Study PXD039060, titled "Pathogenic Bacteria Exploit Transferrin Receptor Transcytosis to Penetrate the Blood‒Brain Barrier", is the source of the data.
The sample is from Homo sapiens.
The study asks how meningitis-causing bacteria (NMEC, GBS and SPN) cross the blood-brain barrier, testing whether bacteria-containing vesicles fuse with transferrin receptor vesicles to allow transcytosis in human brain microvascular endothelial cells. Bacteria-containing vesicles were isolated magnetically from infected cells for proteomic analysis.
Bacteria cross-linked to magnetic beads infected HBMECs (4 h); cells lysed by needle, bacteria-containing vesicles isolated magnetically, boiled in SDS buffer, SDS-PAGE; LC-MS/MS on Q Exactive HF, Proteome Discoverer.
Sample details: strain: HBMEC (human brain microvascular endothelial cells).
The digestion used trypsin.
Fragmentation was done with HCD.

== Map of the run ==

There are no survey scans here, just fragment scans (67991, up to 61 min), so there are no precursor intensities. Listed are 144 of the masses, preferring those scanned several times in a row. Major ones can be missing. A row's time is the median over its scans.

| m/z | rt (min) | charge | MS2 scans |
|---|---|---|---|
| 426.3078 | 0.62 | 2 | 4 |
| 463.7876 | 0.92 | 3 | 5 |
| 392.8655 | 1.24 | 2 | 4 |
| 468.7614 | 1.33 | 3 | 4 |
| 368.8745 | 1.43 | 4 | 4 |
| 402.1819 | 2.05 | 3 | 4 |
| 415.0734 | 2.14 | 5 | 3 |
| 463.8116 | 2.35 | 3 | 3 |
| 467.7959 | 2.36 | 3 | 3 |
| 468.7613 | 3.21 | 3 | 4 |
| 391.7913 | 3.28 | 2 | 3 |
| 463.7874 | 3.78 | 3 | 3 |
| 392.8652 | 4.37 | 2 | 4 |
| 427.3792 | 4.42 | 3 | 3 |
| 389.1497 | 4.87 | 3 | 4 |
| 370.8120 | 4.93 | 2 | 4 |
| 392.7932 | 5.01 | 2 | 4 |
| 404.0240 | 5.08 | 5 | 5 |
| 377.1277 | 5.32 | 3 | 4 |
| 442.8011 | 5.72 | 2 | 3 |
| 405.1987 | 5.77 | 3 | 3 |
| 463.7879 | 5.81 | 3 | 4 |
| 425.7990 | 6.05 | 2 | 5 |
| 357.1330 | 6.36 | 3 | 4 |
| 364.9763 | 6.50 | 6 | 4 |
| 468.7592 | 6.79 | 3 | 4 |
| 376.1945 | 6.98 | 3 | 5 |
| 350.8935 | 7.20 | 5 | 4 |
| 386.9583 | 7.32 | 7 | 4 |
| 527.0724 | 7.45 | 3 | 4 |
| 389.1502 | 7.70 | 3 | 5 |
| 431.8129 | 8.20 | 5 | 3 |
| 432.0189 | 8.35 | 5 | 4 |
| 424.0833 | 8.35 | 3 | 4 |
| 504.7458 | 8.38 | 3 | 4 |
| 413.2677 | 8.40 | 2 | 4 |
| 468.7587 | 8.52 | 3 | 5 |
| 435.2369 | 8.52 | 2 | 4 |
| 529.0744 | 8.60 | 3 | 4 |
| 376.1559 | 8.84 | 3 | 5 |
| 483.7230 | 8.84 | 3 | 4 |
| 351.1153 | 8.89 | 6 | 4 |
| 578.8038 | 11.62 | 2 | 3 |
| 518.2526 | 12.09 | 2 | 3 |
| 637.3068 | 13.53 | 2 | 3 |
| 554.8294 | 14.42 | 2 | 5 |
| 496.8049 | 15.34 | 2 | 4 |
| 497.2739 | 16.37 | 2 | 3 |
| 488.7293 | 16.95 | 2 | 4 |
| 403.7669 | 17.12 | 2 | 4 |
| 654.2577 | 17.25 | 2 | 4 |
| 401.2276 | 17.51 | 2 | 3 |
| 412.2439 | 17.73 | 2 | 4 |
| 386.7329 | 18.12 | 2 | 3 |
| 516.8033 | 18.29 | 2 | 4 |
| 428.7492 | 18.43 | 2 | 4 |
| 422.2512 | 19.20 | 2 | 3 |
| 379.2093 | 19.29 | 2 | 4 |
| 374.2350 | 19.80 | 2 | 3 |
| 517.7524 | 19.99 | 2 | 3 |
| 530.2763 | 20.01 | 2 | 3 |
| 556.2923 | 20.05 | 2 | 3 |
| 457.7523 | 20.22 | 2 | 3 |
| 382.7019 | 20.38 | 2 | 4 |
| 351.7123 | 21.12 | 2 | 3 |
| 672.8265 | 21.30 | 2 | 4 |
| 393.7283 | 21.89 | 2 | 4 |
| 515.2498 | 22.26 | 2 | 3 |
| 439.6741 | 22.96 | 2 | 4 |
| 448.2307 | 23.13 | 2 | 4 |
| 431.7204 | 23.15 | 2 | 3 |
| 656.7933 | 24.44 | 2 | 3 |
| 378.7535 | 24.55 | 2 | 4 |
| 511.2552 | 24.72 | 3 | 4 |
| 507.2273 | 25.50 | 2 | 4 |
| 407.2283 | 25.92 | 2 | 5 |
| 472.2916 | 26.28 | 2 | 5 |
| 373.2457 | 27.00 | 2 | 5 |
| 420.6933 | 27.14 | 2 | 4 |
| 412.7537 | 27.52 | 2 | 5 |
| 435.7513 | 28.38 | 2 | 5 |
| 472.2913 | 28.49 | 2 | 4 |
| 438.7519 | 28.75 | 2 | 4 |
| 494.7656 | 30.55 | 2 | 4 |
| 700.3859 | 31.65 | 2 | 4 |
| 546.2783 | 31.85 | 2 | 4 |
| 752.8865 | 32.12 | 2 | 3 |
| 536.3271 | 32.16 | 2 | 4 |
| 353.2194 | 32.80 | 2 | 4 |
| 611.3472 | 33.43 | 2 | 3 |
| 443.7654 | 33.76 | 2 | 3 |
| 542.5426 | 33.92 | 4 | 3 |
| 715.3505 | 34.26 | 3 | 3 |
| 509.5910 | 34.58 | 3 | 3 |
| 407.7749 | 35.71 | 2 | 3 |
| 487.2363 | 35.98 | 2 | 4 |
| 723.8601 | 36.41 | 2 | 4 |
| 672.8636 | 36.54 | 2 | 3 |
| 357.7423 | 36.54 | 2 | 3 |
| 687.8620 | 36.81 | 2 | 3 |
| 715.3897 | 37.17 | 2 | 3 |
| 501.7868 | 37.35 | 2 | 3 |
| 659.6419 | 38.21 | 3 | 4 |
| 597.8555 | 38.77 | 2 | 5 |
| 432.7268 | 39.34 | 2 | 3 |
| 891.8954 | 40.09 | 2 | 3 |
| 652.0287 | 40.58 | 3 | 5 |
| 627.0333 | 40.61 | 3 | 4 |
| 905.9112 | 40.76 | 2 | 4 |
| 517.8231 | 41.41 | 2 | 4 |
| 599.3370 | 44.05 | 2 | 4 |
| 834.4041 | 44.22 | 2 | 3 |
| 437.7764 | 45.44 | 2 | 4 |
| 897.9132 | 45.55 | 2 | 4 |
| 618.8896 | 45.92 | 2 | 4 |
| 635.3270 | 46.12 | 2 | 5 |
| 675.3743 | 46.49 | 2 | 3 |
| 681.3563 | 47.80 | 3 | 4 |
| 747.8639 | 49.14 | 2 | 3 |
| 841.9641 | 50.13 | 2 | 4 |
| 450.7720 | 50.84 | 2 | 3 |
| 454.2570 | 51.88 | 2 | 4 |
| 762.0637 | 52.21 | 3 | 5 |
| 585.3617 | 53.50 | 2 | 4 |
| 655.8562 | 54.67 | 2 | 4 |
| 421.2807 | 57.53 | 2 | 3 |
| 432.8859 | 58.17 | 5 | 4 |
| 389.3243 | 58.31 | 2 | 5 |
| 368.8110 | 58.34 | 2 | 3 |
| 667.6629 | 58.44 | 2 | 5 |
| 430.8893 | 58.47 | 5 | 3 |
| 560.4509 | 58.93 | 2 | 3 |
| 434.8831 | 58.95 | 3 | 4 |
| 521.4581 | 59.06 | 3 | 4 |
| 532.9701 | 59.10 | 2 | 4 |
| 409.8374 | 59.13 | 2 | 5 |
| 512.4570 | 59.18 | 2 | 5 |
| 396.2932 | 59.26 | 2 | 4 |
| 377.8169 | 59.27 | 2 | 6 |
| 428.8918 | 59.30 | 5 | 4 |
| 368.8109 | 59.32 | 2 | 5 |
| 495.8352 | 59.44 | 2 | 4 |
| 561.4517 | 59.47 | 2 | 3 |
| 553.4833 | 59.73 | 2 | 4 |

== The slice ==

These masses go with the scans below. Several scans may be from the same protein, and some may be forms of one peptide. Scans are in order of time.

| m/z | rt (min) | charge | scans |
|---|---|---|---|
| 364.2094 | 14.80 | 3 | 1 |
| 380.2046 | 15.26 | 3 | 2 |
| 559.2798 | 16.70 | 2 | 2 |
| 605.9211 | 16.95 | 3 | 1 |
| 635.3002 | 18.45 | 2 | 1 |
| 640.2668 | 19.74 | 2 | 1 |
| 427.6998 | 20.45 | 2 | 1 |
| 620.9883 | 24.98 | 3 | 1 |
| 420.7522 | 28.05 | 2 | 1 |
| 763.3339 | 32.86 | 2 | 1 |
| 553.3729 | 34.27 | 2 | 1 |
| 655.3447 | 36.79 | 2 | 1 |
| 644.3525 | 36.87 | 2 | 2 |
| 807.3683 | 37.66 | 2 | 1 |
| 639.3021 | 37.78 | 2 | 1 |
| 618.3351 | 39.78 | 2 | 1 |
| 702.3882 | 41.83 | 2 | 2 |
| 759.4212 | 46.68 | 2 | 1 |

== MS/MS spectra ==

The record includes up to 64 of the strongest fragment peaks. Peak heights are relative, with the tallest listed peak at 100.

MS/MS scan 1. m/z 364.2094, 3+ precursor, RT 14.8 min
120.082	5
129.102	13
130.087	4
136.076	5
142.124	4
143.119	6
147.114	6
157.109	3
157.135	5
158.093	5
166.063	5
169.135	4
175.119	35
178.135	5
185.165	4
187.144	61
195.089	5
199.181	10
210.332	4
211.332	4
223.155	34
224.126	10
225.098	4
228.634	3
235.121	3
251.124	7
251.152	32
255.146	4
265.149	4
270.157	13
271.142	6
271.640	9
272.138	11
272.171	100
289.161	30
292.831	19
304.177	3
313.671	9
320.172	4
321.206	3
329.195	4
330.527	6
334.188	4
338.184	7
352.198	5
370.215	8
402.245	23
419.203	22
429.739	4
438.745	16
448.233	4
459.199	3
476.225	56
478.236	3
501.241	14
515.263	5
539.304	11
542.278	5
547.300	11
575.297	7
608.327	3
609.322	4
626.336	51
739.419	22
Peak identities: 175.119 y1 | 289.161 y2 | 402.245 y3 | 539.304 y4 | 270.157 y4²⁺ | 626.336 y5 | 313.671 y5²⁺ | 739.419 y6 | 370.215 y6²⁺ | 438.745 y7²⁺ | 292.831 y7³⁺ | 330.527 y8³⁺ | 352.198 b3 | 157.109 y1-H2O | 158.093 y1-NH3 | 272.138 y2-NH3 | 608.327 y5-H2O | 429.739 y7-H2O²⁺ | 334.188 b3-H2O | 187.144 a2 | 320.172 HLS-H2O internal | 338.184 HLS internal
Proposed peptide: TLHLSHLNR
Conf.: firm

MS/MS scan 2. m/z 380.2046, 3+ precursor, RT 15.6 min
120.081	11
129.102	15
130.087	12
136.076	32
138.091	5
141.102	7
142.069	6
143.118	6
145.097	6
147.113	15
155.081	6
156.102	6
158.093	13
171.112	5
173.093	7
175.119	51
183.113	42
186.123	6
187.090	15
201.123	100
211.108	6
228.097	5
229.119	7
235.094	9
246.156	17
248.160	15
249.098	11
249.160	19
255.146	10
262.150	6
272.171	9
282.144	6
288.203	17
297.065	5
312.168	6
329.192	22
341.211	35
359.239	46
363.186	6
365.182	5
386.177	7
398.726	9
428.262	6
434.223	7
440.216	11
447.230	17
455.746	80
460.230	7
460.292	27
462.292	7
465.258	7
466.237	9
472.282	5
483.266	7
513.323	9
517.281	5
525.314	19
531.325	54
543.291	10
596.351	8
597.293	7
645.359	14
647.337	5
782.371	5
Peak identities: 175.119 y1 | 272.171 y2 | 329.192 y3 | 428.262 y4 | 525.314 y5 | 341.211 y6²⁺ | 398.726 y7²⁺ | 455.746 y8²⁺ | 229.119 b2 | 434.223 b8²⁺ | 158.093 y1-NH3 | 255.146 y2-NH3 | 312.168 y3-NH3 | 447.230 y8-NH3²⁺ | 211.108 b2-H2O | 201.123 a2 | 155.081 GP internal | 386.177 NDR internal
Proposed peptide: DLNDRPVGPR
Conf.: firm

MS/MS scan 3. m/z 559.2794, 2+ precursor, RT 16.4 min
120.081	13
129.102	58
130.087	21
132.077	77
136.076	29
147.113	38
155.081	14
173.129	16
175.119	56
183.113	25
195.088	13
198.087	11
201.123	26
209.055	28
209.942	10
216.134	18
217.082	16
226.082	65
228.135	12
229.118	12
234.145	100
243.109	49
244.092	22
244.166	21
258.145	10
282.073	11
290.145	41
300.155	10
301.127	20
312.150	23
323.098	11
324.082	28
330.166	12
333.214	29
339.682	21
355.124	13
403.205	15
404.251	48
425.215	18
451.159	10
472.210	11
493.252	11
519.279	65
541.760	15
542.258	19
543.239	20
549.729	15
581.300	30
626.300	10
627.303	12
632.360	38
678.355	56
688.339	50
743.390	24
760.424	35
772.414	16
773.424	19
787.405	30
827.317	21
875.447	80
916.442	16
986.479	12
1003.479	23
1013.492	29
Peak identities: 147.113 y1 | 234.145 y2 | 333.214 y3 | 404.251 y4 | 519.279 y5 | 632.360 y6 | 760.424 y7 | 875.447 y8 | 243.109 b2 | 129.102 y1-H2O | 130.087 y1-NH3 | 216.134 y2-H2O | 743.390 y7-NH3 | 986.479 y9-NH3 | 493.252 y9-H2O²⁺ | 226.082 b2-NH3 | 258.145 AVS internal | 300.155 LDA internal
Proposed peptide: NQDQLDAVSK
Conf.: firm

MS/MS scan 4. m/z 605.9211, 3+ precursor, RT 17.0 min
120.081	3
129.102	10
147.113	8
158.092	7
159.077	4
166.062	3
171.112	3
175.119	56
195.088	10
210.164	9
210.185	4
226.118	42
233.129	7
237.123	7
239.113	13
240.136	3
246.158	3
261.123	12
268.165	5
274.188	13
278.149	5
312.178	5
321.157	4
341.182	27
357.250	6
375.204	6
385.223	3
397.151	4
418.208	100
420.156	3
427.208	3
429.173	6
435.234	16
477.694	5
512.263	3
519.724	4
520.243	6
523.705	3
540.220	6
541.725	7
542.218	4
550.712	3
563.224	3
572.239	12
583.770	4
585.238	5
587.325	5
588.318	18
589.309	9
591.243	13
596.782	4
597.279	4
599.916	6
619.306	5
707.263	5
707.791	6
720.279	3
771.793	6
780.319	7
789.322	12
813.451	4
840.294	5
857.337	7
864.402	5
Peak identities: 175.119 y1 | 274.188 y2 | 619.306 y5 | 550.712 y9²⁺ | 707.791 y12²⁺ | 789.322 y13²⁺ | 572.239 y14³⁺ | 239.113 b2 | 707.263 b12²⁺ | 771.793 b13²⁺ | 158.092 y1-NH3 | 385.223 y3-H2O | 780.319 y13-H2O²⁺ | 585.238 b5-H2O | 599.916 precursor-H2O³⁺
Proposed peptide: THYSNIEANESEEVR and a calcium ion in place of two protons (+37.947 Da), position not fixed by the fragments
Conf.: good

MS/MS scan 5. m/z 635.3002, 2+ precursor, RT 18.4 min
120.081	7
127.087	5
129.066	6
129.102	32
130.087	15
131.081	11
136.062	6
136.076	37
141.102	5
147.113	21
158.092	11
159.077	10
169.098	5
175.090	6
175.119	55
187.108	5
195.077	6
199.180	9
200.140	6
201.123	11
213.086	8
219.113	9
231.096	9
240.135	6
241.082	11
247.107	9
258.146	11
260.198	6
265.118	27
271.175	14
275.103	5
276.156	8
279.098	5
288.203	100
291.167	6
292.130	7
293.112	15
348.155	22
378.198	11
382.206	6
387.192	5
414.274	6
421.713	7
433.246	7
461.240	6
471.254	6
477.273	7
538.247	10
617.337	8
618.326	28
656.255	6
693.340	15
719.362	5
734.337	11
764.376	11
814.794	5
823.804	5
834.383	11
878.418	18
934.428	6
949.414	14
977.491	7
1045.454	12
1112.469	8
Peak identities: 147.113 y1 | 291.167 y3 | 378.198 y4 | 693.340 y7 | 764.376 y8 | 878.418 y9 | 977.491 y10 | 293.112 b2 | 129.102 y1-H2O | 130.087 y1-NH3 | 187.108 y2-NH3 | 275.103 b2-H2O | 265.118 a2 | 136.076 imm(Y)
Proposed peptide: EYVNASEVSSGK
Conf.: firm

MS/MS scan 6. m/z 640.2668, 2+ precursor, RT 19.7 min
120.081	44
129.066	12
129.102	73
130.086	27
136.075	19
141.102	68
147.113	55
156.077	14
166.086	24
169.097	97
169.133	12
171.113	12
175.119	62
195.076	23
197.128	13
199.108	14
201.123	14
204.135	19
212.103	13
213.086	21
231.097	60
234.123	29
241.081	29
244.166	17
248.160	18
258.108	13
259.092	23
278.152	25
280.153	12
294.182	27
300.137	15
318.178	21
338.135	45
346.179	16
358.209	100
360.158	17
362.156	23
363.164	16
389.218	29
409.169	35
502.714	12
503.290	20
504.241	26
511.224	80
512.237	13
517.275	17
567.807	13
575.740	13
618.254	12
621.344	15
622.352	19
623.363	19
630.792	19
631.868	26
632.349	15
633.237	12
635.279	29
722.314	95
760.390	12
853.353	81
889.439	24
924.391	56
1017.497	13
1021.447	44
Peak identities: 147.113 y1 | 204.135 y2 | 318.178 y3 | 389.218 y4 | 504.241 y5 | 635.279 y6 | 722.314 y7 | 853.353 y8 | 924.391 y9 | 1021.447 y10 | 511.224 y10²⁺ | 259.092 b2 | 129.102 y1-H2O | 130.086 y1-NH3 | 618.254 y6-NH3 | 502.714 y10-NH3²⁺ | 241.081 b2-H2O | 338.135 b3-H2O | 409.169 b4-H2O | 231.097 a2 | 141.102 PA-CO internal | 169.097 PA internal | 300.137 PAM internal | 633.237 PAMSMD internal
Proposed peptide: EEPAMSMDANGK
Conf.: good
Probable second peptide in the scan: NFQEEQINTR (2+), giving 175.119 y1 | 503.290 y4 | 760.390 y6 | 889.439 y7 | 1017.497 y8

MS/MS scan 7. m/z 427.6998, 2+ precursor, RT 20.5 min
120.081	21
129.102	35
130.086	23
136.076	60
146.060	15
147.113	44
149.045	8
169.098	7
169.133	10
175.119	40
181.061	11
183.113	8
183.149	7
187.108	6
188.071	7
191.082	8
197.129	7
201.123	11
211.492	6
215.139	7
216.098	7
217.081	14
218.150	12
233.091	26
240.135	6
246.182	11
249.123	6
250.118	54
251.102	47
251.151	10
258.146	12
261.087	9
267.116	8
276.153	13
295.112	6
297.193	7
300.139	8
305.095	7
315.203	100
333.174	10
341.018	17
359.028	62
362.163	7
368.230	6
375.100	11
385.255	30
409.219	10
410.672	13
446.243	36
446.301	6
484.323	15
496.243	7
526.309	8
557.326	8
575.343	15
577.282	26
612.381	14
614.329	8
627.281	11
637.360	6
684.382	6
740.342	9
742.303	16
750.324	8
Peak identities: 147.113 y1 | 218.150 y2 | 315.203 y3 | 446.243 y4 | 577.282 y5 | 740.342 y6 | 129.102 y1-H2O | 130.086 y1-NH3 | 201.123 y2-NH3 | 297.193 y3-H2O | 362.163 y6-NH3²⁺ | 261.087 b2-NH3 | 250.118 a2 | 300.139 MPA internal | 136.076 imm(Y)
Proposed peptide: NYMMPAK
Conf.: firm

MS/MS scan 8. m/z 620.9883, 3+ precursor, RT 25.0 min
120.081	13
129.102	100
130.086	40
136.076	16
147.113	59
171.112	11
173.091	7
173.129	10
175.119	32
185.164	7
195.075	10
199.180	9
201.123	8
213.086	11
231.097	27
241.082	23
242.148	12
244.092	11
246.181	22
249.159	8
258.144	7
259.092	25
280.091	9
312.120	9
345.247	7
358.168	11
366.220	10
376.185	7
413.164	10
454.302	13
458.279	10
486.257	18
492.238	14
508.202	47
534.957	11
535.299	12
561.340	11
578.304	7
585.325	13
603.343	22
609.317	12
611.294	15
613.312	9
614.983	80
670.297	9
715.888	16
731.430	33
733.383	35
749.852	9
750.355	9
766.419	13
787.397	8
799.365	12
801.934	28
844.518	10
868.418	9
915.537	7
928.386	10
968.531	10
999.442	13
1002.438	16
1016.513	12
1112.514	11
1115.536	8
Peak identities: 147.113 y1 | 246.181 y2 | 345.247 y3 | 173.129 y3²⁺ | 603.343 y5 | 731.430 y6 | 366.220 y6²⁺ | 844.518 y7 | 458.279 y8²⁺ | 715.888 y12²⁺ | 766.419 y13²⁺ | 801.934 y14²⁺ | 534.957 y14³⁺ | 259.092 b2 | 129.102 y1-H2O | 130.086 y1-NH3 | 585.325 y5-H2O | 241.082 b2-H2O | 312.120 b3-H2O | 413.164 b4-H2O | 670.297 b6-H2O | 928.386 b8-H2O | 1112.514 b10-H2O | 749.852 b13-H2O²⁺ | 231.097 a2 | 614.983 precursor-H2O³⁺ | 173.091 AT internal | 258.144 KE internal | 486.257 KEEV internal | 750.355 b13-H2O²⁺ 13C
Proposed peptide: EEATKEEEAIKEEVVK
Conf.: firm

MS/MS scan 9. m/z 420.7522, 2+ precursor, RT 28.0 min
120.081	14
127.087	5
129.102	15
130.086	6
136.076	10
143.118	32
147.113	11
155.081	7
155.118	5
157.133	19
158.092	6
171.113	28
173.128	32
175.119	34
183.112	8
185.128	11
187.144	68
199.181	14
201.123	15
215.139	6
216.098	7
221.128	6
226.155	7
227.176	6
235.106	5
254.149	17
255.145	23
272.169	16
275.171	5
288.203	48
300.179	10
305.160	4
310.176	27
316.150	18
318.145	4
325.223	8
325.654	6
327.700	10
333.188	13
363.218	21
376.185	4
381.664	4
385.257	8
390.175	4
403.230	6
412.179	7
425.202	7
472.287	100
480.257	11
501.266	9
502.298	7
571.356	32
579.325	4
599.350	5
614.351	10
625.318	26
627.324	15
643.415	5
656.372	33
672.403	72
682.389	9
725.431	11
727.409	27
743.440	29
Peak identities: 175.119 y1 | 288.203 y2 | 403.230 y3 | 502.298 y4 | 599.350 y5 | 300.179 y5²⁺ | 656.372 y6 | 727.409 y7 | 185.128 b2 | 158.092 y1-NH3 | 157.133 a2
Proposed peptide: IAGPVDIR
Conf.: firm

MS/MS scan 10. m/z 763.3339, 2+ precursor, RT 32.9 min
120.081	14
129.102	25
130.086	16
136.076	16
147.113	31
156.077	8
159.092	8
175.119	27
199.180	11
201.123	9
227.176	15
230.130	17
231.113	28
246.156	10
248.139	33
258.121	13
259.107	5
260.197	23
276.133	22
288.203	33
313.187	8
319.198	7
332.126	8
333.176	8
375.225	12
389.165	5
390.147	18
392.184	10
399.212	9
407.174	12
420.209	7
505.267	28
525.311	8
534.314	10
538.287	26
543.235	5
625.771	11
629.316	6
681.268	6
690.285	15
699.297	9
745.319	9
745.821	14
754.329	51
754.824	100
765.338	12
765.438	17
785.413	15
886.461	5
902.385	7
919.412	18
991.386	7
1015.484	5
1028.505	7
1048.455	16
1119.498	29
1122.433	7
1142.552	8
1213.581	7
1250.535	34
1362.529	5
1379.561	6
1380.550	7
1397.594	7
Peak identities: -
Proposed peptide: no confident match

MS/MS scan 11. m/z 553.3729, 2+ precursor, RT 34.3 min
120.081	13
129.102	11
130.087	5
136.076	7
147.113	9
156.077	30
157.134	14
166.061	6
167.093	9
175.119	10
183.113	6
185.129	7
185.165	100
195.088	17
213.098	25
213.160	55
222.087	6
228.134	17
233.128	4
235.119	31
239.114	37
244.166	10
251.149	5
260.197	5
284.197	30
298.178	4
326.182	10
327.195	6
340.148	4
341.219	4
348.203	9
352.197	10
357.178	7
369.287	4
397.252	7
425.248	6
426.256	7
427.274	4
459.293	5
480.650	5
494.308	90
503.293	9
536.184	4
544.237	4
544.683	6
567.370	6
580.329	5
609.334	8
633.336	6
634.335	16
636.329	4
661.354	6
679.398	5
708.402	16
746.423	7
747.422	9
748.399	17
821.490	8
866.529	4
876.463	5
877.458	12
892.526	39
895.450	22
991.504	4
Peak identities: -
Proposed peptide: unknown

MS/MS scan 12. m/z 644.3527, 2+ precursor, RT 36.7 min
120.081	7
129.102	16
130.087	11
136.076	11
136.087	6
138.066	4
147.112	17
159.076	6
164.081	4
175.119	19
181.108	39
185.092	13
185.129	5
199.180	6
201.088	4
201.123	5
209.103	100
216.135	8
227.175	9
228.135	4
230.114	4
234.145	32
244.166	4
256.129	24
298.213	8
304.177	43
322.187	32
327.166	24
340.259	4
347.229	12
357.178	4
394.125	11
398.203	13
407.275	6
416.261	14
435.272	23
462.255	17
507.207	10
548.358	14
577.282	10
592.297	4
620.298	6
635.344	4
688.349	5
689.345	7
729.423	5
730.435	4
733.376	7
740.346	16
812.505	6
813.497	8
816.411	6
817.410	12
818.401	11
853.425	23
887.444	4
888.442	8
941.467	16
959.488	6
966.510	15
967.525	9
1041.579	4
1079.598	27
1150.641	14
Peak identities: 147.112 y1 | 234.145 y2 | 347.229 y3 | 462.255 y4 | 577.282 y5 | 740.346 y6 | 853.425 y7 | 966.510 y8 | 1079.598 y9 | 1150.641 y10 | 209.103 b2 | 322.187 b3 | 435.272 b4 | 548.358 b5 | 941.467 b8 | 129.102 y1-H2O | 130.087 y1-NH3 | 216.135 y2-H2O | 304.177 b3-H2O | 181.108 a2 | 407.275 a4 | 635.344 precursor-H2O²⁺ | 185.129 AL internal | 199.180 LI-CO internal | 201.123 LS internal | 227.175 LI internal | 298.213 ALI internal | 340.259 LII internal | 394.125 YDD internal | 507.207 IYDD internal | 136.076 imm(Y)
Proposed peptide: HALIIYDDLSK
Conf.: firm

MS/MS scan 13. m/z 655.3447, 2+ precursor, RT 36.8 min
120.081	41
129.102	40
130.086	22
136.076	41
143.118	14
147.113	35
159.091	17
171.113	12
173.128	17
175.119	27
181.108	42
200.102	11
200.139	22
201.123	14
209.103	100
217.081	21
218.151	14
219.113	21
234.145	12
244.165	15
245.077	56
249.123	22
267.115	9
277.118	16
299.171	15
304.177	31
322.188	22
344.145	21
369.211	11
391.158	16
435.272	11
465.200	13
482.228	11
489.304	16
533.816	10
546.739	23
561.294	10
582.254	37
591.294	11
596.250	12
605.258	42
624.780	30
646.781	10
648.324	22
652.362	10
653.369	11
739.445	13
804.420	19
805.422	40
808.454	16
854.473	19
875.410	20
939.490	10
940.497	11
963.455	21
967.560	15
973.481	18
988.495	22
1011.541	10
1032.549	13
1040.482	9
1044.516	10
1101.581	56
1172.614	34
Compared with scan 12, the neutral mass is about 21.98 Da heavier. The peaks in common include scan 12's b2, b3, b4, y1 and y2. Shifted by that mass: that scan's b8 to 963.455, y7 to 875.410, y8 to 988.495, y9 to 1101.581, y10 to 1172.614.
Peak identities: 147.113 y1 | 234.145 y2 | 875.410 y7 | 988.495 y8 | 1101.581 y9 | 1172.614 y10 | 209.103 b2 | 322.188 b3 | 435.272 b4 | 963.455 b8 | 482.228 b8²⁺ | 129.102 y1-H2O | 130.086 y1-NH3 | 304.177 b3-H2O | 181.108 a2 | 136.076 imm(Y)
Proposed peptide: HALIIYDDLSK with a sodium ion in place of a proton (+21.982 Da); the site is not settled
Conf.: good

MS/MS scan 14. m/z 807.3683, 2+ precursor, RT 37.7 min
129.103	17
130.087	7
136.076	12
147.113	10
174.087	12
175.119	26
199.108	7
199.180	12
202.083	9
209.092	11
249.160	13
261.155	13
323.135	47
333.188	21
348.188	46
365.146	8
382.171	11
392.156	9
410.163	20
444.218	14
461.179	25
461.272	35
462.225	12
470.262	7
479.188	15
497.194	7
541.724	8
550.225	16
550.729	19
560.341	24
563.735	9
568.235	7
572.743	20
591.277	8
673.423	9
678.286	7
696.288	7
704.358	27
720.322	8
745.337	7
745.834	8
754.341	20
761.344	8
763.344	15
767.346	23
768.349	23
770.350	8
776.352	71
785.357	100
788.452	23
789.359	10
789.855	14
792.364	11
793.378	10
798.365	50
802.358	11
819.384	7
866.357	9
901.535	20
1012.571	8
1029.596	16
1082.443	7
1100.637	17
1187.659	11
Peak identities: -
Proposed peptide: no reliable match

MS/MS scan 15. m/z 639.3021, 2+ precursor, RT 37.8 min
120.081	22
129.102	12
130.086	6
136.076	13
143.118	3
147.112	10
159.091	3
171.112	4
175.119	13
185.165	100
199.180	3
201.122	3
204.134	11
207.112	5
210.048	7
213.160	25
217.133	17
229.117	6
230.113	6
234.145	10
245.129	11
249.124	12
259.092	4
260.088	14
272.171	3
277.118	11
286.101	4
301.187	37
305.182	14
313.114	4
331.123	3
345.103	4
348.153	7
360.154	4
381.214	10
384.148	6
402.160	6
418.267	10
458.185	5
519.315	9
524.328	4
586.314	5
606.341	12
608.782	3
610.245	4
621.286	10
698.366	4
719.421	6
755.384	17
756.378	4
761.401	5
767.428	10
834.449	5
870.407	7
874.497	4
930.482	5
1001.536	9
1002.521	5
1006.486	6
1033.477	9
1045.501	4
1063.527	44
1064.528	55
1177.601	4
Peak identities: 175.119 y1 | 272.171 y2 | 698.366 y6 | 755.384 y7 | 870.407 y8 | 1033.477 y9 | 245.129 b2 | 217.133 a2 | 120.081 imm(F) | 136.076 imm(Y)
Proposed peptide: PFYDGPMPTPR
Conf.: fair

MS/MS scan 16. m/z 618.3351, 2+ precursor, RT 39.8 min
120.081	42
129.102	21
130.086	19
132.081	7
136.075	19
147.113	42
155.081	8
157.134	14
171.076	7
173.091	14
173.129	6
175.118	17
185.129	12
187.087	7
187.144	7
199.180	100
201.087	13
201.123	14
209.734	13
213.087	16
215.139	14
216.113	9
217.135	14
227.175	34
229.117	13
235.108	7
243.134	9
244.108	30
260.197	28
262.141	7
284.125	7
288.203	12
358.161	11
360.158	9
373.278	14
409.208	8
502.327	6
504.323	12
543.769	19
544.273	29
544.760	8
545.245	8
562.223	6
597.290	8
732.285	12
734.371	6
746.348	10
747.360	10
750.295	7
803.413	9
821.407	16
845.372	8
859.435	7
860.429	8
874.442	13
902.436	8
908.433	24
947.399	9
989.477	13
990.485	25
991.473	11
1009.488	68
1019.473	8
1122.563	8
Peak identities: 147.113 y1 | 260.197 y2 | 373.278 y3 | 504.323 y4 | 734.371 y6 | 821.407 y7 | 908.433 y8 | 1009.488 y9 | 1122.563 y10 | 227.175 b2 | 129.102 y1-H2O | 130.086 y1-NH3 | 991.473 y9-H2O | 845.372 b8-H2O | 199.180 a2 | 360.158 DML internal
Proposed peptide: ILTSSDDMLIK
Conf.: firm

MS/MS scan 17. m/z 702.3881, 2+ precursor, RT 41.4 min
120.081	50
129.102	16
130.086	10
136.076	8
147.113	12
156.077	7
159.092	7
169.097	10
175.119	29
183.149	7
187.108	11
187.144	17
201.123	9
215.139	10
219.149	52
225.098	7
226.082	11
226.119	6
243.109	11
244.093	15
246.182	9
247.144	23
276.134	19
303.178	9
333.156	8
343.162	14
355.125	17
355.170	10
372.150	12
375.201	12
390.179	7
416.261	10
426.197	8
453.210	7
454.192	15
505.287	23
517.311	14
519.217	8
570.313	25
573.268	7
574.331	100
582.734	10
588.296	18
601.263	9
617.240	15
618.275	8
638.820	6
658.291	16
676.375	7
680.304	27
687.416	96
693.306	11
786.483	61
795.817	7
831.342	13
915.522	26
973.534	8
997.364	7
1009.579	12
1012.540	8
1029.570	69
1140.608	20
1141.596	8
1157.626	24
Peak identities: 175.119 y1 | 303.178 y2 | 416.261 y3 | 517.311 y4 | 574.331 y5 | 687.416 y6 | 786.483 y7 | 915.522 y8 | 1029.570 y9 | 1157.626 y10 | 247.144 b2 | 375.201 b3 | 1012.540 y9-NH3 | 1140.608 y10-NH3 | 570.313 y10-H2O²⁺ | 601.263 b5-NH3 | 219.149 a2 | 187.144 TL-CO internal | 215.139 TL internal | 226.082 NE-H2O internal | 243.109 QN internal | 244.093 NE internal | 276.134 FQ internal | 343.162 NEV internal | 372.150 QNE internal | 390.179 FQN internal | 519.217 FQNE internal | 120.081 imm(F)
Proposed peptide: VFQNEVLGTLQR
Conf.: firm

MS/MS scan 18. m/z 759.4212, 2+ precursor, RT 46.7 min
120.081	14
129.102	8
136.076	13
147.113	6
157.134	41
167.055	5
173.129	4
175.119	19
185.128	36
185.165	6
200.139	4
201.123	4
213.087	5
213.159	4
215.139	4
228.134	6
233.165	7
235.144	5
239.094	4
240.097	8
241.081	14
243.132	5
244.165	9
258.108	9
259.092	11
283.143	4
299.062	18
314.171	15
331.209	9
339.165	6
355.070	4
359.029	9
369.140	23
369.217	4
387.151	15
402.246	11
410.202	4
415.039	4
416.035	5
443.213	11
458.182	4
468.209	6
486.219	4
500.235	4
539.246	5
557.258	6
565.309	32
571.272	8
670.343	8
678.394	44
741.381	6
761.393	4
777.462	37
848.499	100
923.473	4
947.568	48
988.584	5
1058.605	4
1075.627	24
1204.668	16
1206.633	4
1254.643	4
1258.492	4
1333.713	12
Peak identities: 175.119 y1 | 331.209 y3 | 402.246 y4 | 565.309 y5 | 678.394 y6 | 777.462 y7 | 848.499 y8 | 947.568 y9 | 1075.627 y10 | 1204.668 y11 | 1333.713 y12 | 185.128 b2 | 314.171 b3 | 443.213 b4 | 571.272 b5 | 670.343 b6 | 741.381 b7 | 1058.605 y10-NH3 | 157.134 a2 | 185.165 VI-CO internal | 200.139 QV-CO internal | 213.159 VI internal | 215.139 IE-CO internal | 228.134 QV internal | 240.097 EQ-H2O internal | 241.081 EE-H2O internal | 243.132 IE internal | 258.108 EQ internal | 259.092 EE internal | 369.140 EEQ-H2O internal | 387.151 EEQ internal | 486.219 EEQV internal | 500.235 IEEQ internal | 136.076 imm(Y)
Proposed peptide: AIEEQVAVIYAGVR
Conf.: firm

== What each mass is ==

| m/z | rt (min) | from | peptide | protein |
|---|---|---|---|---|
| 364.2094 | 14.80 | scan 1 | TLHLSHLNR | CCAR2 |
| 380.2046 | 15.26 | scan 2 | DLNDRPVGPR | RBM12B |
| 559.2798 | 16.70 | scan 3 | NQDQLDAVSK | CAPRIN1 |
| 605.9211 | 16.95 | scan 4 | THYSNIEANESEEVR + a calcium ion in place of two protons (+37.947 Da) (site open) | CAPNS1 |
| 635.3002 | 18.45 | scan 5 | EYVNASEVSSGK | ZNF185 |
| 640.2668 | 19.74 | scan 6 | EEPAMSMDANGK | COPB2 |
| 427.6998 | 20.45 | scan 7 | NYMMPAK | LARS1 |
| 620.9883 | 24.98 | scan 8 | EEATKEEEAIKEEVVK | CCAR2 |
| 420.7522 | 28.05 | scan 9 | IAGPVDIR | RBM12B |
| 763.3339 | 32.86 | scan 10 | unknown | - |
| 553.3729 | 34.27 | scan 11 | unknown | - |
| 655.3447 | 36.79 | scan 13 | HALIIYDDLSK with a sodium ion in place of a proton (+21.982 Da); the site is not settled | ATP5F1A |
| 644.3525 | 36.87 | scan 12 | HALIIYDDLSK | ATP5F1A |
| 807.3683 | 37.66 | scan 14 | unknown | - |
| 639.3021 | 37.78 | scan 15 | PFYDGPMPTPR (uncertain) | WDHD1, if the peptide is right |
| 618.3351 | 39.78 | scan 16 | ILTSSDDMLIK | COPB2 |
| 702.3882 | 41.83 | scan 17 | VFQNEVLGTLQR | EIF2B5 |
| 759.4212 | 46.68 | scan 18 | AIEEQVAVIYAGVR | ATP5F1A |

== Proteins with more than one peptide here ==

- Scans 1 and 8: 2 peptides of Cell cycle and apoptosis regulator protein 2 (CCAR2, Q8N163). These scans cover residues 172-180 and 581-596 of its 923 residues.
- Scans 2 and 9: 2 peptides of RNA-binding protein 12B (RBM12B, Q8IXT5). These scans cover residues 13-20 and 985-994 of its 1001 residues.
- Scans 6 and 16: 2 peptides of Coatomer subunit beta' (COPB2, P35606). These scans cover residues 114-124 and 302-313 of its 906 residues.
- Scans 12, 13 and 18: 2 peptides of ATP synthase F(1) complex subunit alpha, mitochondrial (ATP5F1A, P25705). These scans cover residues 306-316 and 480-493 of its 553 residues.